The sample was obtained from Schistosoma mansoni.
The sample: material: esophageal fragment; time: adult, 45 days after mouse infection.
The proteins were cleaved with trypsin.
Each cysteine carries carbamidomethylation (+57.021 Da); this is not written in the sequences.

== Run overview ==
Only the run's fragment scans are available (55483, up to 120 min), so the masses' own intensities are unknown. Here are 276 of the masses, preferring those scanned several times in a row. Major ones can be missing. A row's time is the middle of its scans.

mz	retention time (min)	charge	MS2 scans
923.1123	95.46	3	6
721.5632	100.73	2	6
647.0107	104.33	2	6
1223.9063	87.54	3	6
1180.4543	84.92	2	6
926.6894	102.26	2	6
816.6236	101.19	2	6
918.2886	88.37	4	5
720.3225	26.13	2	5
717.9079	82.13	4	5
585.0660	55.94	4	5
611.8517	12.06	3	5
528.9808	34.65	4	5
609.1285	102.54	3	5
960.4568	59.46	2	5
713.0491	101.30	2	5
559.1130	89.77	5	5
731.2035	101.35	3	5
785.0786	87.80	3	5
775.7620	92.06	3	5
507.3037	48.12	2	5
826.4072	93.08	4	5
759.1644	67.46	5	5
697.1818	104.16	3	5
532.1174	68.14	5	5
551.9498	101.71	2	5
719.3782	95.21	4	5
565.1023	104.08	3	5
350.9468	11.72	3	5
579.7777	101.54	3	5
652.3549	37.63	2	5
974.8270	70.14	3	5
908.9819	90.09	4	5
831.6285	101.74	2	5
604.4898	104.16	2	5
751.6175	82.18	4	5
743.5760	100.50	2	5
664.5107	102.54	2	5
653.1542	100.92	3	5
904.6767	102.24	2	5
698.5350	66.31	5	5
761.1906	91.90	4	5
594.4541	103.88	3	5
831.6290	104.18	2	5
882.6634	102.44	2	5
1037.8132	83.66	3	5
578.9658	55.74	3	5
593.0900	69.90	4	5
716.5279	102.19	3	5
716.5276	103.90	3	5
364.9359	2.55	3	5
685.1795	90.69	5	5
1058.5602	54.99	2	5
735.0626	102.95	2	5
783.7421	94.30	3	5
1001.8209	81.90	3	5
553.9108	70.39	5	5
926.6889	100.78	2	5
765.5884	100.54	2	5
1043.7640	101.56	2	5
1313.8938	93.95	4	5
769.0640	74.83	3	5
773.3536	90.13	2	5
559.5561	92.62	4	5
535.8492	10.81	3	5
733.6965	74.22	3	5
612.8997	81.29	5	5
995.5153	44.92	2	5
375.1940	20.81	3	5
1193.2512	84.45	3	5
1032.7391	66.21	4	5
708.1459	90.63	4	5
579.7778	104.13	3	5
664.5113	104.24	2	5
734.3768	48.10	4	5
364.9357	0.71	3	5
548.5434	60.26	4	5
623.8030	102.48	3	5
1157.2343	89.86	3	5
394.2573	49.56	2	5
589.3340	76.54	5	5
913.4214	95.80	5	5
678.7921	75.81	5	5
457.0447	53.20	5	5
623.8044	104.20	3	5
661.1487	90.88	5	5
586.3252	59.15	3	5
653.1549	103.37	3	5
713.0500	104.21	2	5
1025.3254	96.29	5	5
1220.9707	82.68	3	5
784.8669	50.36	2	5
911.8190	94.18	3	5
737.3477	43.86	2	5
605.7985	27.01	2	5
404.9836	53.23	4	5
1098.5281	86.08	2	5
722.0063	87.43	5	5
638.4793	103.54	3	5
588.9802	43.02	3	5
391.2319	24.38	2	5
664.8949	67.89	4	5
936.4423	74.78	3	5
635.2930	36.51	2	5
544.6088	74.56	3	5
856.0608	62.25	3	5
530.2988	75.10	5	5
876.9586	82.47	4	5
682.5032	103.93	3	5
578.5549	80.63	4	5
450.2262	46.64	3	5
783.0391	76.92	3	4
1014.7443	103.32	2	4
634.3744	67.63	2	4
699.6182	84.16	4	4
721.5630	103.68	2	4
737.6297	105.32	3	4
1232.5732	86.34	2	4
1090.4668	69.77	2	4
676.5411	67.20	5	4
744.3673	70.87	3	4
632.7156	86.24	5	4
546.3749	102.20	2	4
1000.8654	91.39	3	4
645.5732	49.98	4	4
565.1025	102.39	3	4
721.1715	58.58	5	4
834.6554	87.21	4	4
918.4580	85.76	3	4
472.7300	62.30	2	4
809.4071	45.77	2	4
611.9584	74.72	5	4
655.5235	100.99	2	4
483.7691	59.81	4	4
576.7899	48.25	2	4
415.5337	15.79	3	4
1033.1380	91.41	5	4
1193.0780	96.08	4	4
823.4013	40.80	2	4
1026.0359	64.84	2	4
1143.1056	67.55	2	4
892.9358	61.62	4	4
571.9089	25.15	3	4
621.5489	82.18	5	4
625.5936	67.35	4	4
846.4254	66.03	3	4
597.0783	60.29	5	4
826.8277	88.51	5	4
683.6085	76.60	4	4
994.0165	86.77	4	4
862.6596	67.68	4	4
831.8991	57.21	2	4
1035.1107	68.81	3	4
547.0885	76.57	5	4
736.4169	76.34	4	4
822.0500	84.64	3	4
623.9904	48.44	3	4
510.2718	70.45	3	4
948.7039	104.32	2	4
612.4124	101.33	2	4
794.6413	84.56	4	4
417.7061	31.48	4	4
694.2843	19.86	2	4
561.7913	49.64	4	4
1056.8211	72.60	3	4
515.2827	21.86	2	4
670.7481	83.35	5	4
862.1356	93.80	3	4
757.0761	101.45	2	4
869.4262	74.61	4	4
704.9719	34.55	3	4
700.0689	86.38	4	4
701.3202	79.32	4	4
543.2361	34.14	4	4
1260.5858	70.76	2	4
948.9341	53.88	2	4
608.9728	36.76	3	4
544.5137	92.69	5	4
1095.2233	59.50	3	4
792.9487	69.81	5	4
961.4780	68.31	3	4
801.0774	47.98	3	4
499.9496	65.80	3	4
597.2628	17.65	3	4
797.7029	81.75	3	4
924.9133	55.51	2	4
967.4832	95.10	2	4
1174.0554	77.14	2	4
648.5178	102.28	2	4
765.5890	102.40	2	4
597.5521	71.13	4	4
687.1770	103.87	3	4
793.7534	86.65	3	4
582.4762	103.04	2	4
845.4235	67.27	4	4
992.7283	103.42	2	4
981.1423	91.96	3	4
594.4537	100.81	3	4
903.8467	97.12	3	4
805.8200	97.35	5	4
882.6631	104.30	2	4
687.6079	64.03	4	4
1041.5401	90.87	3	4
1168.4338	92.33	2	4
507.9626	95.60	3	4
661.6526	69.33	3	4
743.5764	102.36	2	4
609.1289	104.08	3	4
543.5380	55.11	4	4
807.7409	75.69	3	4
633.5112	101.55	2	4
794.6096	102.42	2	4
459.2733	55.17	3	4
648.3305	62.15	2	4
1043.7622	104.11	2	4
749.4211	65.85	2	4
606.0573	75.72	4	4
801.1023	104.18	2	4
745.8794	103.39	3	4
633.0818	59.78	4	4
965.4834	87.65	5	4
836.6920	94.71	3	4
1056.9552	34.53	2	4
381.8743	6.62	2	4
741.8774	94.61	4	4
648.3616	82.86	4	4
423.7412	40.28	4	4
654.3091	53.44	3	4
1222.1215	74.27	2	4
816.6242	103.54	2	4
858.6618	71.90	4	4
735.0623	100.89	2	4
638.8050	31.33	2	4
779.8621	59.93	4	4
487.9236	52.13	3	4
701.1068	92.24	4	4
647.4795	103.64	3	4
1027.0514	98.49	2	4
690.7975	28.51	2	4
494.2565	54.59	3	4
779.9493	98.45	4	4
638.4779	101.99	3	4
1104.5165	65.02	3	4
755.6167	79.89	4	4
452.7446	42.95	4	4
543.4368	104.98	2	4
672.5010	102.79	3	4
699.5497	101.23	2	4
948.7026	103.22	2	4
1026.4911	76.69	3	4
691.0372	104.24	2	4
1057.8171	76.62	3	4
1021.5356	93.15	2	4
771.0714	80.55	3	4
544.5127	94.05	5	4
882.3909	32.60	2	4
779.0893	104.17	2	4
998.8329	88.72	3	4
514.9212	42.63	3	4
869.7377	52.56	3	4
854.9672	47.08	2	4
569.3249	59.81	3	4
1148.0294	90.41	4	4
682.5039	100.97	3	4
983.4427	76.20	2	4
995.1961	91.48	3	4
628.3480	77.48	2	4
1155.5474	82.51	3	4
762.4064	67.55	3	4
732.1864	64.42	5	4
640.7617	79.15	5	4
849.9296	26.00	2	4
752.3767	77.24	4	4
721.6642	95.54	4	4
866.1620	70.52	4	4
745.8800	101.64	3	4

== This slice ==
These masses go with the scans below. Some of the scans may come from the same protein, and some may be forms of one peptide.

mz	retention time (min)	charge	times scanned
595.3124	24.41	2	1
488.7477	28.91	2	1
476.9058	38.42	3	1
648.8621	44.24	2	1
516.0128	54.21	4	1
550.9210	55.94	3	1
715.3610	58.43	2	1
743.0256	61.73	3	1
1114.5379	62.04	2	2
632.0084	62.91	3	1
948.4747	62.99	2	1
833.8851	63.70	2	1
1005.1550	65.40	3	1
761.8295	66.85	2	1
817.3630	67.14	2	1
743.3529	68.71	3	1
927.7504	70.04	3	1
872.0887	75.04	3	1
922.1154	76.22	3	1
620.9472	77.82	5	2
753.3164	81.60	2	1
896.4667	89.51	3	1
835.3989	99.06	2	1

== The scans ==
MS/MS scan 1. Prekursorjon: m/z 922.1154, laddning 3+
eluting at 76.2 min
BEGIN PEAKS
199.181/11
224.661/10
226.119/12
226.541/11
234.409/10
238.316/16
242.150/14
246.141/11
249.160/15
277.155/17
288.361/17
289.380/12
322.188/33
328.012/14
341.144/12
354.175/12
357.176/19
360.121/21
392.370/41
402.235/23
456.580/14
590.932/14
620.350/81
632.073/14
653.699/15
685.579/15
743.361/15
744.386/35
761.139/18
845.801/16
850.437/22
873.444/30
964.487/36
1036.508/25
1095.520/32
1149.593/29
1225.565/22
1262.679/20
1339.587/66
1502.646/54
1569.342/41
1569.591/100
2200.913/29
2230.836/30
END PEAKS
Shortlist:
1. M[+15.9949]KQEVLQYLLYDEMNTEGQLFR [0.90]
Peaks accounted for:
y2: 322.188
y5: 620.350
y7: 850.437
y8: 964.487
y9: 1095.520
y11: 1339.587
y12: 1502.646
b7: 873.444
b8: 1036.508
b9: 1149.593
b10: 1262.679
int QEV: 357.176

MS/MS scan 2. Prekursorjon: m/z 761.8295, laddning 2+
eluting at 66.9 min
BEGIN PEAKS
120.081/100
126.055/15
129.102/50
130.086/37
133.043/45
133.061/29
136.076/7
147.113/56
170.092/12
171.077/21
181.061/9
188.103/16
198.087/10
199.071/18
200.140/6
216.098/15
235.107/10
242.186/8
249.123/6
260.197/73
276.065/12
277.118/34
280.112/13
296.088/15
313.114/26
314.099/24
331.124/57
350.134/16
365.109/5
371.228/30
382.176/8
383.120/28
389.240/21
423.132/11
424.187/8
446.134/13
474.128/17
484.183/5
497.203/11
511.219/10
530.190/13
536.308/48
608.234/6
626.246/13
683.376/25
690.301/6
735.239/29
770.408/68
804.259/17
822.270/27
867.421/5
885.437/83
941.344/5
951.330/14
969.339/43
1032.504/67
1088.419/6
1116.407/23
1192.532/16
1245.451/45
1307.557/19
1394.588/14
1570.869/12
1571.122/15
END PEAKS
Shortlist:
1. QSDCFDSFFELK [0.99]
Peaks accounted for:
y1: 147.113
y2: 260.197
y3: 389.240
y4: 536.308
y5: 683.376
y6: 770.408
y7: 885.437
y8: 1032.504
y9: 1192.532
y10: 1307.557
y11: 1394.588
b2: 216.098
b3: 331.124
y1-18: 129.102
y1-17: 130.086
y2-18: 242.186
y3-18: 371.228
y7-18: 867.421
b2-18: 198.087
b2-17: 199.071
b3-18: 313.114
b3-17: 314.099
b4-17: 474.128
b6-18: 735.239
b7-18: 822.270
b8-18: 969.339
b9-18: 1116.407
b10-18: 1245.451
a2: 188.103
int SF: 235.107
int FE-28: 249.123
int DC: 276.065
int FE: 277.118
int FDS: 350.134
int SFF: 382.176
int DCF: 423.132
int FFE: 424.187
int FDSF: 497.203
int SFFE: 511.219
Imm-F: 120.081
Imm-C(cam): 133.043

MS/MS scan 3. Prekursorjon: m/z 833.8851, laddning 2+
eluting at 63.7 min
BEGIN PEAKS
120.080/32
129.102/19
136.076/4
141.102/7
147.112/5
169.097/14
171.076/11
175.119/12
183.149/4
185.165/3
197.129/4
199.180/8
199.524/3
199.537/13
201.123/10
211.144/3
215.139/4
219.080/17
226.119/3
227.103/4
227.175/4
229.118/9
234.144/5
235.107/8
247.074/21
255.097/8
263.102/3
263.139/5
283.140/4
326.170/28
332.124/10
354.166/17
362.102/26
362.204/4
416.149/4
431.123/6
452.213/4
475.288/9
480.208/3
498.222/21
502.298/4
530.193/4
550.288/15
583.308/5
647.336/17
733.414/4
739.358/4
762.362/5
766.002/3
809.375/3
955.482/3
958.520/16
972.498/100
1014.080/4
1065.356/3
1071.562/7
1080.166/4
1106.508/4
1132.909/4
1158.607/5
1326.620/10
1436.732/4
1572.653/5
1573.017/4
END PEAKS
Shortlist:
1. DMDFSVPLDGDIQSK [0.99]
Peaks accounted for:
y1: 147.112
y2: 234.144
y3: 362.204
y4: 475.288
y6: 647.336
y7: 762.362
y9: 972.498
y10: 1071.562
y11: 1158.607
b2: 247.074
b3: 362.102
y1-18: 129.102
a2: 219.080
int PL-28: 183.149
int VP: 197.129
int LD-28: 201.123
int PL: 211.144
int LD: 229.118
int FS: 235.107
int DF: 263.102
int PLD: 326.170
int PLDGD: 498.222
Imm-F: 120.080

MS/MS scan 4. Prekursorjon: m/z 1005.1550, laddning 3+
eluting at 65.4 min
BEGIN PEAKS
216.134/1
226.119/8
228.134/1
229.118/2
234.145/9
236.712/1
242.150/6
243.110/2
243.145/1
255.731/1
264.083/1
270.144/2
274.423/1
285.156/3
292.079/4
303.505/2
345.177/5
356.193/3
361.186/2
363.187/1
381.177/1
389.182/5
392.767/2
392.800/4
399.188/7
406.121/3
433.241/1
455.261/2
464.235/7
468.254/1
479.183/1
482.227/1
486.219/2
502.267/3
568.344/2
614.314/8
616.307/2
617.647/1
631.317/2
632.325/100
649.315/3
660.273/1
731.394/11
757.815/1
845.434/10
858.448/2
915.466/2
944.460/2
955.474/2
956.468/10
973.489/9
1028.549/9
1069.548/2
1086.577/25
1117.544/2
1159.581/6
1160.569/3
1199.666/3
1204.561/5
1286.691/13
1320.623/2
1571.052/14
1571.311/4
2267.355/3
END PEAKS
Shortlist:
1. KNPQYINGLMCMNYSILQNVPATESK [0.99]
Peaks accounted for:
y2: 234.145
y3: 363.187
y4: 464.235
y6: 632.325
y7: 731.394
y8: 845.434
y9: 973.489
y10: 1086.577
y11: 1199.666
y12: 1286.691
b2: 243.145
b4: 468.254
b5: 631.317
b7: 858.448
b8: 915.466
b9: 1028.549
b10: 1159.581
y2-18: 216.134
y3-18: 345.177
y6-18: 614.314
y9-18: 955.474
y9-17: 956.468
y10-17: 1069.548
b2-17: 226.119
int IN: 228.134
int LQ: 242.150
int QN: 243.110
int MC-28: 264.083
int PAT: 270.144
int ING: 285.156
int MC: 292.079
int LQN: 356.193
int PQY: 389.182
int PATE: 399.188
int CMN: 406.121
int LQNV: 455.261
int PATES: 486.219
int PQYI: 502.267
int PQYIN: 616.307

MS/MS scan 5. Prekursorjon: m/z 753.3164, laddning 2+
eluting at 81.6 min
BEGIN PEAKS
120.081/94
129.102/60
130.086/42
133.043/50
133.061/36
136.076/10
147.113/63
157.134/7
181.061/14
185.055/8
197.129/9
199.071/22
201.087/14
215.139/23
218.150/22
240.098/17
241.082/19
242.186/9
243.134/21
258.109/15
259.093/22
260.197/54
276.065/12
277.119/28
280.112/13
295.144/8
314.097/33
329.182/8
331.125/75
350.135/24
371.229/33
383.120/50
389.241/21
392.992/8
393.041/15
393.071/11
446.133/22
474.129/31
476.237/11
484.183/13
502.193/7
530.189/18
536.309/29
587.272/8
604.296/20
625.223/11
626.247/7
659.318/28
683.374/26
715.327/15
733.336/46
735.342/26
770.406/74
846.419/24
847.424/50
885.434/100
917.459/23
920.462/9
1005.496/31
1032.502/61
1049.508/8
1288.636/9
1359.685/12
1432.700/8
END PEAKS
Relative to scan 2, the neutral mass is about 17.03 Da lighter. Recurring here: that scan's y1, y2, y3, y4, y5, y6, y7 and y8. Moved by the same mass: scan 2's b2 to 199.071, b3 to 314.097.
Shortlist:
1. [-17.0265]-QSDCFDSFFELK [0.99]
Peaks accounted for:
y1: 147.113
y2: 260.197
y3: 389.241
y4: 536.309
y5: 683.374
y6: 770.406
y7: 885.434
y8: 1032.502
b2: 199.071
b3: 314.097
b4: 474.129
y1-18: 129.102
y1-17: 130.086
y2-18: 242.186
y3-18: 371.229
b2-18: 181.061
a4: 446.133
int EL-28: 215.139
int EL: 243.134
int DC: 276.065
int FE: 277.119
int FF: 295.144
int FDS: 350.135
Imm-F: 120.081
Imm-C(cam): 133.043

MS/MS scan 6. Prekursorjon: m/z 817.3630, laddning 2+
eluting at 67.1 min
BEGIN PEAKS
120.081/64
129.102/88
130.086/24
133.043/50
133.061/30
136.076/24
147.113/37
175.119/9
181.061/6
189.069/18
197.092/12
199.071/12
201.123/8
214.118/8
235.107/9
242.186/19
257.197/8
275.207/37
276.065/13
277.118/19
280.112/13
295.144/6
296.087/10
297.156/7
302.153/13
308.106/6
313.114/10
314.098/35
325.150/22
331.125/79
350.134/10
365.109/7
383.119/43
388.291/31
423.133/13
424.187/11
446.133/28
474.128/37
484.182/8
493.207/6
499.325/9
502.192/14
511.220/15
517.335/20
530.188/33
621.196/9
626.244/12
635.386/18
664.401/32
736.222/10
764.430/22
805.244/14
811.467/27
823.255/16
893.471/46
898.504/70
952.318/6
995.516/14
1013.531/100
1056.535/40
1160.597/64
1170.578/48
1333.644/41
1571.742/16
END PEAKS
Relative to scan 5, the neutral mass is about 128.09 Da heavier. The peaks in common include that scan's b2, b3, b4 and y1. Moved by the same mass: scan 5's y2 to 388.291 (y3 here), y3 to 517.335 (y4 here), y4 to 664.401 (y5 here), y5 to 811.467 (y6 here), y6 to 898.504 (y7 here).
Shortlist:
1. [-17.0265]-QSDCFDSFFELKK [0.99]
Peaks accounted for:
y1: 147.113
y2: 275.207
y3: 388.291
y4: 517.335
y5: 664.401
y6: 811.467
y7: 898.504
y8: 1013.531
y9: 1160.597
b2: 199.071
b3: 314.098
b4: 474.128
b5: 621.196
b6: 736.222
b7: 823.255
y1-18: 129.102
y1-17: 130.086
y2-18: 257.197
y4-18: 499.325
y8-18: 995.516
b2-18: 181.061
b3-18: 296.087
b7-18: 805.244
b8-18: 952.318
a4: 446.133
int SF: 235.107
int LK: 242.186
int DC: 276.065
int FE: 277.118
int CF-28: 280.112
int FF: 295.144
int CF: 308.106
int FDS: 350.134
int DCF: 423.133
int FFE: 424.187
int SFFE: 511.220
Imm-F: 120.081
Imm-C(cam): 133.043
Probable second peptide in the scan: MGIYNYEEYLLAR, 2+, precursor 817.90. Ions: y1 175.119, b2 189.069, b3 302.153, y5 635.386, y6 764.430, y7 893.471, y8 1056.535, y9 1170.578, y10 1333.644

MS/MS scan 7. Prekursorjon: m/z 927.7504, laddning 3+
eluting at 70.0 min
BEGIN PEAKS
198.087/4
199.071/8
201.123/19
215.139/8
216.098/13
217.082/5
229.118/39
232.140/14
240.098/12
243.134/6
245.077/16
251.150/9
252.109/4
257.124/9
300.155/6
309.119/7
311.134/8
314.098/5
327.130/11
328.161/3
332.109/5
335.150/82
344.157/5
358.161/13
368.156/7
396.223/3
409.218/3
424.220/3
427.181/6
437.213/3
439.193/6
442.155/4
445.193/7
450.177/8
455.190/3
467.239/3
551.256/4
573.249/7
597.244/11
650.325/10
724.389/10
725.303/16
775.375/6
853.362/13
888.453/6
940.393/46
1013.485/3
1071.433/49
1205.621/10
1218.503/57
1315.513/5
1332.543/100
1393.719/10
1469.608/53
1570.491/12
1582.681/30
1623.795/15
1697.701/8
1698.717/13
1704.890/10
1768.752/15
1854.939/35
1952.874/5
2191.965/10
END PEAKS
Shortlist:
1. LDESQQQAIADLHNFMSQQFDCR [0.99]
Peaks accounted for:
y2: 335.150
y3: 450.177
y4: 597.244
y5: 725.303
y6: 853.362
y6(2+): 427.181
y7: 940.393
y8: 1071.433
y9: 1218.503
y10: 1332.543
y11: 1469.608
y12: 1582.681
y13: 1697.701
y14: 1768.752
y16: 1952.874
b2: 229.118
b3: 358.161
b4: 445.193
b5: 573.249
b9: 1013.485
y10-17: 1315.513
y18-17: 2191.965
a2: 201.123
int SQ-18: 198.087
int ES-18: 199.071
int SQ: 216.098
int ES: 217.082
int DE: 245.077
int LH: 251.150
int HN: 252.109
int QQ: 257.124
int IAD: 300.155
int DES-18: 314.098
int QQA: 328.161
int DES: 332.109
int SQQ: 344.157
int ADLH: 437.213
y13 isotope: 1698.717

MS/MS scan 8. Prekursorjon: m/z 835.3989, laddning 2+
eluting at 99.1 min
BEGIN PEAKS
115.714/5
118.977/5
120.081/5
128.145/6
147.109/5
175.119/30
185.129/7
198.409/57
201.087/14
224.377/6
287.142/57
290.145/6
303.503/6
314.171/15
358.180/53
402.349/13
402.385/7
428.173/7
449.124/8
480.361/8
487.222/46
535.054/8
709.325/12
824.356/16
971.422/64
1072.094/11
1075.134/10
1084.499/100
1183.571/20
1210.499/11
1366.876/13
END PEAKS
Shortlist:
1. [+42.0106]-MIAEVLFDNSFADR [0.99]
Peaks accounted for:
y1: 175.119
y2: 290.145
y6: 709.325
y7: 824.356
y8: 971.422
y9: 1084.499
y10: 1183.571
b2: 287.142
b3: 358.180
b4: 487.222
int IA: 185.129
int AE: 201.087
int IAE: 314.171
Imm-F: 120.081

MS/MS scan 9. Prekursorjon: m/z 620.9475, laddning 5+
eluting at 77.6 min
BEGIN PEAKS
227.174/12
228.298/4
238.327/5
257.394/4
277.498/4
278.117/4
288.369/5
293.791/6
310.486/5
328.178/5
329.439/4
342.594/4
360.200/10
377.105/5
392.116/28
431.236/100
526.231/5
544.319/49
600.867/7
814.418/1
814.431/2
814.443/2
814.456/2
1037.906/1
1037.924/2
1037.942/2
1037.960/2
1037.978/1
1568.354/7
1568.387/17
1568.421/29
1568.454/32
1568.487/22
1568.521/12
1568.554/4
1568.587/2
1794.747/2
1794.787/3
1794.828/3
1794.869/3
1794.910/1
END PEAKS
Shortlist:
1. LISLNYDKVNEIKHHLQAAVGNVLANAR [0.60]
Peaks accounted for:
y3: 360.200
y4: 431.236
y5: 544.319
y8: 814.456
b2: 227.174

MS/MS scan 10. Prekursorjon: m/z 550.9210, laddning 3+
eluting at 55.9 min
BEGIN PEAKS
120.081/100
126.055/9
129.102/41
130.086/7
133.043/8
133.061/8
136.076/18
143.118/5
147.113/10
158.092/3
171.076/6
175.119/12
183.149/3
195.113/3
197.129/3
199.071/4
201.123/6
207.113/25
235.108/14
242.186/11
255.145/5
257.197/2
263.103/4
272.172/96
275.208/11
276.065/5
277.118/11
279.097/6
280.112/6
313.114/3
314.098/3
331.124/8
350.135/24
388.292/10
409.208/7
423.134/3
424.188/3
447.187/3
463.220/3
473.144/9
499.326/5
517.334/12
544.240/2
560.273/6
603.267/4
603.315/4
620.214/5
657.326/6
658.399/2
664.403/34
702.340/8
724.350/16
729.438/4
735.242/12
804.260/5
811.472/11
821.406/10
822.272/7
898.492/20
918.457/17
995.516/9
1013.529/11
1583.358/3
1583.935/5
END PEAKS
Relative to scan 6, this peptide measures about 17.03 Da heavier. Recurring here: scan 6's y1, y2, y3, y4, y5, y6 and y8. Shifted by that mass: scan 6's b3 to 331.124.
Shortlist:
1. QSDCFDSFFELKK [0.99]
Peaks accounted for:
y1: 147.113
y2: 275.208
y3: 388.292
y4: 517.334
y5: 664.403
y6: 811.472
y8: 1013.529
b3: 331.124
y1-18: 129.102
y1-17: 130.086
y2-18: 257.197
y4-18: 499.326
y8-18: 995.516
b2-17: 199.071
b3-18: 313.114
b3-17: 314.098
b4-18: 473.144
b5-18: 620.214
b6-18: 735.242
b7-18: 822.272
int DCF: 423.134
int FFE: 424.188
Imm-F: 120.081
Imm-C(cam): 133.043
Probable second peptide in the scan: AYDIPPPPVDISDPR, 3+, precursor 551.28. Ions: y1 175.119, b2 235.108, y2 272.172, b3 350.135, b4 463.220, b5 560.273, b6 657.326, y6 702.340

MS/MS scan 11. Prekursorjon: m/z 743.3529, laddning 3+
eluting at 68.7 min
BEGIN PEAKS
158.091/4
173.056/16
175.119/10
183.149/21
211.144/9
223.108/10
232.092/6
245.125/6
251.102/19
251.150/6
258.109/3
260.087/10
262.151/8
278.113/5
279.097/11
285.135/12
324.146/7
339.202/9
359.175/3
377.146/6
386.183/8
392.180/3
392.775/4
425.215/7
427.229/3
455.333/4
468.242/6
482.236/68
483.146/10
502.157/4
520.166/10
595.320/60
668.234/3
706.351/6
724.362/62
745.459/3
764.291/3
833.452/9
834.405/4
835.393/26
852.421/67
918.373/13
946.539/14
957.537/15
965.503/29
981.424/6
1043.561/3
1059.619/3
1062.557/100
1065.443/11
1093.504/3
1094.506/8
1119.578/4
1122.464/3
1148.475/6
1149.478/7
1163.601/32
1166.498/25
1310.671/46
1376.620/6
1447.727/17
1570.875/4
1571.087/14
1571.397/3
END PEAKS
Shortlist:
1. N[+0.9840]GSYNMIHFTPLQELGYSR [0.95]
Peaks accounted for:
y1: 175.119
y2: 262.151
y3: 425.215
y4: 482.236
y5: 595.320
y6: 724.362
y7: 852.421
y8: 965.503
y9: 1062.557
y10: 1163.601
y11: 1310.671
y12: 1447.727
b2: 173.056
b3: 260.087
b6: 668.234
b8: 918.373
b9: 1065.443
b10: 1166.498
b12: 1376.620
y1-17: 158.091
y2-17: 245.125
y6-18: 706.351
y7-18: 834.405
y7-17: 835.393
b5-17: 520.166
b7-17: 764.291
b10-18: 1148.475
a3: 232.092
int PL-28: 183.149
int PL: 211.144
int SY-28: 223.108
int SY: 251.102
int IH: 251.150
int QE: 258.109
int YN: 278.113
int HF: 285.135
int PLQ: 339.202
int NMI: 359.175
int HFT: 386.183
int PLQE: 468.242
b10-18 isotope: 1149.478

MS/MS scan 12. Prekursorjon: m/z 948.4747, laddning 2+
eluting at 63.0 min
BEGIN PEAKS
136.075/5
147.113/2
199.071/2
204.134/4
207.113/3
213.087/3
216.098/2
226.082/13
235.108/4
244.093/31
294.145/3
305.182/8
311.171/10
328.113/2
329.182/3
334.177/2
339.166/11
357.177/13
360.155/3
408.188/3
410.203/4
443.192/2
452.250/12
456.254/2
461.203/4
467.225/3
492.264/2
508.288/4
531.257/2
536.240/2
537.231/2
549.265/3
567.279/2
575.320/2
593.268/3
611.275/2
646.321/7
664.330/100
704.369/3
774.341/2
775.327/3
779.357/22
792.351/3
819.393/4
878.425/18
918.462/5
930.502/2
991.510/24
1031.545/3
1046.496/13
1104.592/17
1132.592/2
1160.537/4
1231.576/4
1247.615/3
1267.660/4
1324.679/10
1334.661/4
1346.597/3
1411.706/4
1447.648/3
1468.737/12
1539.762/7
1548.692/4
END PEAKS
Shortlist:
1. ENIAGSGYIIVDPDFTGK [0.99]
Peaks accounted for:
y1: 147.113
y2: 204.134
y3: 305.182
y4: 452.250
y5: 567.279
y6: 664.330
y7: 779.357
y8: 878.425
y9: 991.510
y10: 1104.592
y11: 1267.660
y12: 1324.679
y13: 1411.706
y14: 1468.737
y15: 1539.762
b2: 244.093
b3: 357.177
b8: 792.351
y5-18: 549.265
y6-18: 646.321
b2-18: 226.082
b3-18: 339.166
b4-18: 410.203
b5-18: 467.225
b7-18: 611.275
b8-18: 774.341
b8-17: 775.327
a2: 216.098
a3: 329.182
int DP: 213.087
int DPD: 328.113
int GYI: 334.177
int PDF: 360.155
int PDFT: 461.203
Imm-Y: 136.075
Probable second peptide in the scan: SMDDLSDTLVDLNNSTR, 2+, precursor 948.44. Ions: y6 704.369, y7 819.393, y8 918.462, y9 1031.545, y10 1132.592, y11 1247.615, y12 1334.661

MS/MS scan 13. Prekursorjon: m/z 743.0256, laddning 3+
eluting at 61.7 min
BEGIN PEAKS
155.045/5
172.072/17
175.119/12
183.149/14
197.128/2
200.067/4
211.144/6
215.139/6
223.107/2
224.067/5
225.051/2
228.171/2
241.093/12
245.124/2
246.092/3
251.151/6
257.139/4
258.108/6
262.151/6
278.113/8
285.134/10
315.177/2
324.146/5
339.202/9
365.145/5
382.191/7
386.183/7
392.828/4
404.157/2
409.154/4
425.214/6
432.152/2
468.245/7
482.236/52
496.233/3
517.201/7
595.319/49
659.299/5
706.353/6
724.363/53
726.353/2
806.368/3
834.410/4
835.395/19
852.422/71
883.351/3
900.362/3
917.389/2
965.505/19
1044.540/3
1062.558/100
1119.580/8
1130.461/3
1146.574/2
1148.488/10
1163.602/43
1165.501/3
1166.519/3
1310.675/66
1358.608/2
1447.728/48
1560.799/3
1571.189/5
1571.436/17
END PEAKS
Compared with scan 11, this peptide measures about 0.98 Da lighter. The peaks in common include scan 11's y5, y6, y7, y8, y9, y10, y11 and y12. Shifted by that mass: that scan's b2 to 172.072, b8 to 917.389, b10 to 1165.501.
Shortlist:
1. NGSYNMIHFTPLQELGYSR [0.99]
Peaks accounted for:
y1: 175.119
y2: 262.151
y3: 425.214
y4: 482.236
y5: 595.319
y6: 724.363
y7: 852.422
y8: 965.505
y9: 1062.558
y10: 1163.602
y11: 1310.675
y12: 1447.728
b2: 172.072
b8: 917.389
b10: 1165.501
y2-17: 245.124
y6-18: 706.353
y7-18: 834.410
y7-17: 835.395
y9-18: 1044.540
y10-17: 1146.574
b2-17: 155.045
b3-18: 241.093
b4-18: 404.157
b8-17: 900.362
b10-17: 1148.488
b12-17: 1358.608
int PL-28: 183.149
int PL: 211.144
int NM: 246.092
int IH: 251.151
int HF-28: 257.139
int QE: 258.108
int YN: 278.113
int HF: 285.134
int PLQ: 339.202
int SYN: 365.145
int MIH: 382.191
int HFT: 386.183
int YNM: 409.154
int PLQE: 468.245
int NMIH: 496.233

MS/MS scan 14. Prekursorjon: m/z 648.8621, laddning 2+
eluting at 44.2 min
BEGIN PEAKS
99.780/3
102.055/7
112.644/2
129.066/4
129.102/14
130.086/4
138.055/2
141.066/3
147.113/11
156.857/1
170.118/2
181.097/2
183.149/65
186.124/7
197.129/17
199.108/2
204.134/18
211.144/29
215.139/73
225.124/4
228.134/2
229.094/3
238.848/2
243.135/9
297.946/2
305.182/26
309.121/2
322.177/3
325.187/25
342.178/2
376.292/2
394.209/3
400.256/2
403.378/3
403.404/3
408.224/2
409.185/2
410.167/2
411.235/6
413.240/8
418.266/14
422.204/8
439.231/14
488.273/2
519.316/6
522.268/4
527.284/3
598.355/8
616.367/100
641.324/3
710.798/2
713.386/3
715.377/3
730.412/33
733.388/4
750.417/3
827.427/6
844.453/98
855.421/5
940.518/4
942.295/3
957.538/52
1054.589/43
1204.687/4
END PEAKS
Shortlist:
1. ELPLNNPTLTGK [0.99]
Peaks accounted for:
y1: 147.113
y2: 204.134
y3: 305.182
y4: 418.266
y5: 519.316
y6: 616.367
y7: 730.412
y8: 844.453
y9: 957.538
y10: 1054.589
b2: 243.135
y1-18: 129.102
y1-17: 130.086
y2-18: 186.124
y4-18: 400.256
y6-18: 598.355
y7-17: 713.386
y8-17: 827.427
y9-17: 940.518
b2-18: 225.124
b3-18: 322.177
a1: 102.055
a2: 215.139
int PT-18: 181.097
int LP-28: 183.149
int PT: 199.108
int LP: 211.144
int LN: 228.134
int NN: 229.094
int PLN: 325.187
int LNN: 342.178
int PTLT: 413.240
int PLNN: 439.231

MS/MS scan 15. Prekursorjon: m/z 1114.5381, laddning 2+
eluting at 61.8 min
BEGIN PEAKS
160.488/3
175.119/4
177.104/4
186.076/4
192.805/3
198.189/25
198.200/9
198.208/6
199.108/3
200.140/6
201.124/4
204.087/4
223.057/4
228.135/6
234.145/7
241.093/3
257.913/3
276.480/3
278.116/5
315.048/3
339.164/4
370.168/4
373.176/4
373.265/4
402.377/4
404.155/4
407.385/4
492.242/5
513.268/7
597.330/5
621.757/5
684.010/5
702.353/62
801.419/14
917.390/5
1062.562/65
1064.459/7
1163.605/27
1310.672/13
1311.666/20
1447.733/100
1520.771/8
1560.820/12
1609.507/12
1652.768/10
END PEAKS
Shortlist:
1. NGSYNMIHFTPLQELGYSR via the M+1 peak [0.90]
Peaks accounted for:
y1: 175.119
y9: 1062.562
y10: 1163.605
y11: 1310.672
y12: 1447.733
y13: 1560.820
b8: 917.390
b9: 1064.459
b3-18: 241.093
b4-18: 404.155
int TP: 199.108
y11 isotope: 1311.666

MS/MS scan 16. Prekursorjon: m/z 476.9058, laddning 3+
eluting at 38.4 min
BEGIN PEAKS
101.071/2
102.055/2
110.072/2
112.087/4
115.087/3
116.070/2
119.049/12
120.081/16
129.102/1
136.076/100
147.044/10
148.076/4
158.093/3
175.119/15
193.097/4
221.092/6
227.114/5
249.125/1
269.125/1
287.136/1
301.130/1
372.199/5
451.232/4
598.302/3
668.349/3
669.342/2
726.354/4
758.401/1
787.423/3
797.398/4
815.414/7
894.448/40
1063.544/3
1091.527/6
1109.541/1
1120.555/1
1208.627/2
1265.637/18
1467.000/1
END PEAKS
Shortlist:
1. YGASRPAGAFFER [0.99]
Peaks accounted for:
y1: 175.119
y3: 451.232
y4: 598.302
y5: 669.342
y6: 726.354
y7: 797.398
y8: 894.448
y11: 1208.627
y12: 1265.637
b2: 221.092
y1-17: 158.093
y2-17: 287.136
y10-17: 1120.555
a2: 193.097
int GASR: 372.199
Imm-E: 102.055
Imm-R-17: 112.087
Imm-F: 120.081
Imm-Y: 136.076

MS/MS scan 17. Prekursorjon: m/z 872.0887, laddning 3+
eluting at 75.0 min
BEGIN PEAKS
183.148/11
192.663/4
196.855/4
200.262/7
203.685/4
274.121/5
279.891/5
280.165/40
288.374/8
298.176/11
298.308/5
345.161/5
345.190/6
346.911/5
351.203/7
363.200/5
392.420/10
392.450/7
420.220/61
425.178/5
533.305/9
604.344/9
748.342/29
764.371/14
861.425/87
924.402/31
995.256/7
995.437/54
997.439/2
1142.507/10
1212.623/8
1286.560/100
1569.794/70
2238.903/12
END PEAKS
Shortlist:
1. HSVFNYLPLSAVGSFACCAIGSTR [0.90]
Peaks accounted for:
y3: 363.200
y4: 420.220
y5: 533.305
y6: 604.344
y7: 764.371
y8: 924.402
y9: 995.437
y10: 1142.507
y12: 1286.560
b6: 748.342
b7: 861.425
y3-18: 345.190
int PLS-18: 280.165
int PLS: 298.176
int CAI: 345.161
int FNY: 425.178

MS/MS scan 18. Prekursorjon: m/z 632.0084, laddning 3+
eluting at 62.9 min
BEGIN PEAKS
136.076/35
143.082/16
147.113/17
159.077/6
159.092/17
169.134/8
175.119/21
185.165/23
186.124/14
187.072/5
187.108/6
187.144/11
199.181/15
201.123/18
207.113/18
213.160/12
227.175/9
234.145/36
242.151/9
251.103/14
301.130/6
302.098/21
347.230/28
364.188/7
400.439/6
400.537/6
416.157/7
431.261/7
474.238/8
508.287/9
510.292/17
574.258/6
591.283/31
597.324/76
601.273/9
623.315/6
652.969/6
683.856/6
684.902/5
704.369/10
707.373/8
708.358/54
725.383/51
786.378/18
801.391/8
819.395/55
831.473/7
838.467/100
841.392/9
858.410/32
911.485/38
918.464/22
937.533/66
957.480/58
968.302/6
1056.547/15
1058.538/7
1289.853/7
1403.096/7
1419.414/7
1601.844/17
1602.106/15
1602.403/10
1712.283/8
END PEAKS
Shortlist:
1. GKNWDLSGVVLQSYLSK [0.99]
Peaks accounted for:
y1: 147.113
y2: 234.145
y3: 347.230
y4: 510.292
y5: 597.324
y6: 725.383
y7: 838.467
y8: 937.533
b2: 186.124
b5: 601.273
b7: 801.391
b8: 858.410
b9: 957.480
b10: 1056.547
y6-18: 707.373
y6-17: 708.358
b8-17: 841.392
b13-18(2+): 683.856
int VL-28: 185.165
int LS: 201.123
int VL: 213.160
int LQ: 242.151
int SY: 251.103
int NW: 301.130
int SYL: 364.188
int NWD: 416.157
Imm-Y: 136.076
Imm-W: 159.092

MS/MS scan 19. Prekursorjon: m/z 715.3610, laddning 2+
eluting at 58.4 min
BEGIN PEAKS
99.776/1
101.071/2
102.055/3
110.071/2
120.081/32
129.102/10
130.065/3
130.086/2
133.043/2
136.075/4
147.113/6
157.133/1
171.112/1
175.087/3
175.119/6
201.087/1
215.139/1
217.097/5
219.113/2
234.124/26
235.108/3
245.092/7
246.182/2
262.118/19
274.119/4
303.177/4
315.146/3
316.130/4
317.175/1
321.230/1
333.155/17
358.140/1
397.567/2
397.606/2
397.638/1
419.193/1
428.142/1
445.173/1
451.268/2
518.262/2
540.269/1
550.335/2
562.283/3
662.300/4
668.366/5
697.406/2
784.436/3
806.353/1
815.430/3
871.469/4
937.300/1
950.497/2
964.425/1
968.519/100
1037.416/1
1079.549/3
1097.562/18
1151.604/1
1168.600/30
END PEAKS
Shortlist:
1. NFAEPSSFVYLR [0.99]
Peaks accounted for:
y1: 175.119
y3: 451.268
y4: 550.335
y5: 697.406
y6: 784.436
y7: 871.469
y8: 968.519
y9: 1097.562
y10: 1168.600
b2: 262.118
b3: 333.155
y9-18: 1079.549
b2-17: 245.092
b3-18: 315.146
b3-17: 316.130
b4-17: 445.173
a2: 234.124
int AE: 201.087
int SF-18: 217.097
int FA: 219.113
int SF: 235.108
int PSSF: 419.193
int PSSFV: 518.262
Imm-E: 102.055
Imm-F: 120.081
Imm-Y: 136.075

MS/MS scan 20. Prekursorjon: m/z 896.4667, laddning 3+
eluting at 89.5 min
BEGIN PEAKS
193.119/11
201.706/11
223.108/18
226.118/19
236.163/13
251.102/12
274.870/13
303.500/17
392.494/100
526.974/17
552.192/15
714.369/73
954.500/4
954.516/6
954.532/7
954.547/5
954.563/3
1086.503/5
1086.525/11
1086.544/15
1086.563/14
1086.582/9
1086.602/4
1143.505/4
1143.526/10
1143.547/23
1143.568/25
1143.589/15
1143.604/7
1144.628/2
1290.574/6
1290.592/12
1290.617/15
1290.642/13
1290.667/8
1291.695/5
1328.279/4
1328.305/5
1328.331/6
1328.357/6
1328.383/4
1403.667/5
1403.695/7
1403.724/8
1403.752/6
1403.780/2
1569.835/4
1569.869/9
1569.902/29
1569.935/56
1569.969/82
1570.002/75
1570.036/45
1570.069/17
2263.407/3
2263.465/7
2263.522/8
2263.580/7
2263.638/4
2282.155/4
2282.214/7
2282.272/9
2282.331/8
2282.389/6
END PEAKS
Shortlist:
1. GSVSPAFTPLDIVIFGPQFPQWQR [0.60]
Peaks accounted for:
y5: 714.369
y8: 1086.544
y9: 1143.568
y10: 1290.642
y11: 1403.724
y18-17(2+): 1086.563
b3-18: 226.118

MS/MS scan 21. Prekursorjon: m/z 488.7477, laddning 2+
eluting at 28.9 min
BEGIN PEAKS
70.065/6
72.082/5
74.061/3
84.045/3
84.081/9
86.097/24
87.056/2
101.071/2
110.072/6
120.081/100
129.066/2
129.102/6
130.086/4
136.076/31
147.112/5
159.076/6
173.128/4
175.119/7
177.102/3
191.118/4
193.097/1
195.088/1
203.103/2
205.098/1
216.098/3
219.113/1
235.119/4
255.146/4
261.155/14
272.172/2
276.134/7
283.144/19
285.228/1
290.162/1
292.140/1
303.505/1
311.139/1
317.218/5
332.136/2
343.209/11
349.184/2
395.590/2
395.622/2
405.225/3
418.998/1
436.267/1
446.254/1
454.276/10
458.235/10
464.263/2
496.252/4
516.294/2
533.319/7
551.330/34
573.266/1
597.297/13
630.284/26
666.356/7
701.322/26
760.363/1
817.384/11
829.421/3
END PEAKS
Shortlist:
1. FYDPHGLK [0.99]
Peaks accounted for:
y1: 147.112
y3: 317.218
y4: 454.276
y5: 551.330
y6: 666.356
y7: 829.421
b2: 311.139
y1-18: 129.102
y1-17: 130.086
y4-18: 436.267
a2: 283.144
int HG: 195.088
int PH: 235.119
int PHG: 292.140
int PHGL: 405.225
Imm-P: 70.065
Imm-K-17: 84.081
Imm-L/I: 86.097
Imm-H: 110.072
Imm-F: 120.081
Imm-Y: 136.076

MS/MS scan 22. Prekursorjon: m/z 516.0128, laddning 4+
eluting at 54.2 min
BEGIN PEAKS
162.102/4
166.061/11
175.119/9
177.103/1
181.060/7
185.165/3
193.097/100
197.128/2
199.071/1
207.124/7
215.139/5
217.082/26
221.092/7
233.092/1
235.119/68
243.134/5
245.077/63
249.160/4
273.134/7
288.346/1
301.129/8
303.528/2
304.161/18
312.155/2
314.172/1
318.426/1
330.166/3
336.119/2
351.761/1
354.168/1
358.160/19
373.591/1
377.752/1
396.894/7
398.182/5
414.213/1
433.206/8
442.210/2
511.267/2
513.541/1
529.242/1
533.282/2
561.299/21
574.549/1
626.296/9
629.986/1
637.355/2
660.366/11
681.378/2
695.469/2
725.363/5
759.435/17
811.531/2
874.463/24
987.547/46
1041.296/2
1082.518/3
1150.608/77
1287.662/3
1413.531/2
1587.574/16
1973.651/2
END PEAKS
Shortlist:
1. GYDELVPHYIDVVKEER [0.99]
Peaks accounted for:
y1: 175.119
y2: 304.161
y3: 433.206
y4: 561.299
y5: 660.366
y6: 759.435
y7: 874.463
y8: 987.547
y9: 1150.608
y10: 1287.662
b2: 221.092
b3: 336.119
a2: 193.097
int VP: 197.128
int PH-28: 207.124
int EL-28: 215.139
int DE-28: 217.082
int PH: 235.119
int EL: 243.134
int DE: 245.077
int HY-28: 273.134
int HY: 301.129
int DVV: 314.172
int DEL: 358.160
int PHY: 398.182
int HYI: 414.213
int PHYI: 511.267
int HYID: 529.242
int PHYID: 626.296
int PHYIDV: 725.363

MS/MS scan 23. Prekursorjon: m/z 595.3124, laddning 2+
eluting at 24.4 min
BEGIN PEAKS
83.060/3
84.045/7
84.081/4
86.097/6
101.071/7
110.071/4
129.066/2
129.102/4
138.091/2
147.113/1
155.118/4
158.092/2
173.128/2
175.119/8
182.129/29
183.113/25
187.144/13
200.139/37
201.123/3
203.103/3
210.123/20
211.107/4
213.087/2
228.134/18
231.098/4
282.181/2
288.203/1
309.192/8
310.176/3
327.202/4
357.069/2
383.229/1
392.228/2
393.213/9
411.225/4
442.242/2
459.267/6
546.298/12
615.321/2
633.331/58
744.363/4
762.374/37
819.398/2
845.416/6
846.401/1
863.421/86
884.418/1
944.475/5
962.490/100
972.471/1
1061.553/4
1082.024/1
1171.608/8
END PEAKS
Shortlist:
1. QVVTESSGNIR [0.99]
Peaks accounted for:
y1: 175.119
y2: 288.203
y4: 459.267
y5: 546.298
y6: 633.331
y7: 762.374
y8: 863.421
y9: 962.490
y10: 1061.553
b2: 228.134
b3: 327.202
y1-17: 158.092
y4-17: 442.242
y6-18: 615.321
y7-18: 744.363
y8-18: 845.416
y8-17: 846.401
y9-18: 944.475
b2-18: 210.123
b2-17: 211.107
b3-18: 309.192
b3-17: 310.176
b4-17: 411.225
b9-18: 884.418
a1: 101.071
a2: 200.139
int VT-28: 173.128
int VT-18: 183.113
int VT: 201.123
int TE-28: 203.103
int TE-18: 213.087
int TE: 231.098
Imm-E-18: 84.045
Imm-L/I: 86.097

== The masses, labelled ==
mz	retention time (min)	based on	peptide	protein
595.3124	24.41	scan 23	QVVTESSGNIR	Glycogen debranching enzyme (A0A3Q0KC14)
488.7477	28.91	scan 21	FYDPHGLK	Glycogen debranching enzyme (A0A3Q0KC14)
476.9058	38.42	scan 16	YGASRPAGAFFER	Glycogen debranching enzyme (A0A3Q0KC14)
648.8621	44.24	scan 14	ELPLNNPTLTGK	Glycogen debranching enzyme (A0A3Q0KC14)
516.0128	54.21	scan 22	GYDELVPHYIDVVKEER	Glycogen debranching enzyme (A0A3Q0KC14)
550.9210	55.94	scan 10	QSDCFDSFFELKK	Glycogen debranching enzyme (A0A3Q0KC14)
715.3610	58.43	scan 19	NFAEPSSFVYLR	Glycogen debranching enzyme (A0A3Q0KC14)
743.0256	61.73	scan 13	NGSYNMIHFTPLQELGYSR	Glycogen debranching enzyme (A0A3Q0KC14)
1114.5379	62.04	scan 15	NGSYNMIHFTPLQELGYSR via the M+1 peak	Glycogen debranching enzyme (A0A3Q0KC14)
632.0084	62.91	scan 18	GKNWDLSGVVLQSYLSK	Glycogen debranching enzyme (A0A3Q0KC14)
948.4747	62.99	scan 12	ENIAGSGYIIVDPDFTGK	Glycogen debranching enzyme (A0A3Q0KC14)
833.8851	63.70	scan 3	DMDFSVPLDGDIQSK	Protein odr-4 homolog (A0A3Q0KF91)
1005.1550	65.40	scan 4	KNPQYINGLMCMNYSILQNVPATESK	Glycogen debranching enzyme (A0A3Q0KC14)
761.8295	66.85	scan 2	QSDCFDSFFELK	Glycogen debranching enzyme (A0A3Q0KC14)
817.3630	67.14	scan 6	[-17.0265]-QSDCFDSFFELKK	Glycogen debranching enzyme (A0A3Q0KC14)
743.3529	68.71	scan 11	N[+0.9840]GSYNMIHFTPLQELGYSR	Glycogen debranching enzyme (A0A3Q0KC14)
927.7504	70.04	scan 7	LDESQQQAIADLHNFMSQQFDCR	Glycogen debranching enzyme (A0A3Q0KC14)
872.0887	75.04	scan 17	HSVFNYLPLSAVGSFACCAIGSTR	Glycogen debranching enzyme (A0A3Q0KC14)
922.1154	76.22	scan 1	M[+15.9949]KQEVLQYLLYDEMNTEGQLFR	Glycogen debranching enzyme (A0A3Q0KC14)
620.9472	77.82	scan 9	LISLNYDKVNEIKHHLQAAVGNVLANAR (uncertain)	Glycogen debranching enzyme (A0A3Q0KC14), if the peptide is right
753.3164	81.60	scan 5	[-17.0265]-QSDCFDSFFELK	Glycogen debranching enzyme (A0A3Q0KC14)
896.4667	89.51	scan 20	GSVSPAFTPLDIVIFGPQFPQWQR (uncertain)	Protein odr-4 homolog (A0A3Q0KF91), if the peptide is right
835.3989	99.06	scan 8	[+42.0106]-MIAEVLFDNSFADR	Protein odr-4 homolog (A0A3Q0KF91)

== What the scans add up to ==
- Scans 1, 2, 4, 5, 6, 7, 10, 11, 12, 13, 14, 15, 16, 17, 18, 19, 21, 22 and 23: 15 peptides of Glycogen debranching enzyme (A0A3Q0KC14). These scans cover residues 1-22, 62-86, 115-160, 177-195, 443-450, 505-516, 631-643, 672-712, 824-849 and 884-906 of its 1652 residues. Scan 9 may belong here too.
- Scans 3 and 8: 2 peptides of Protein odr-4 homolog (A0A3Q0KF91). These scans cover residues 1-14 and 232-246 of its 556 residues. Scan 20 may belong here too.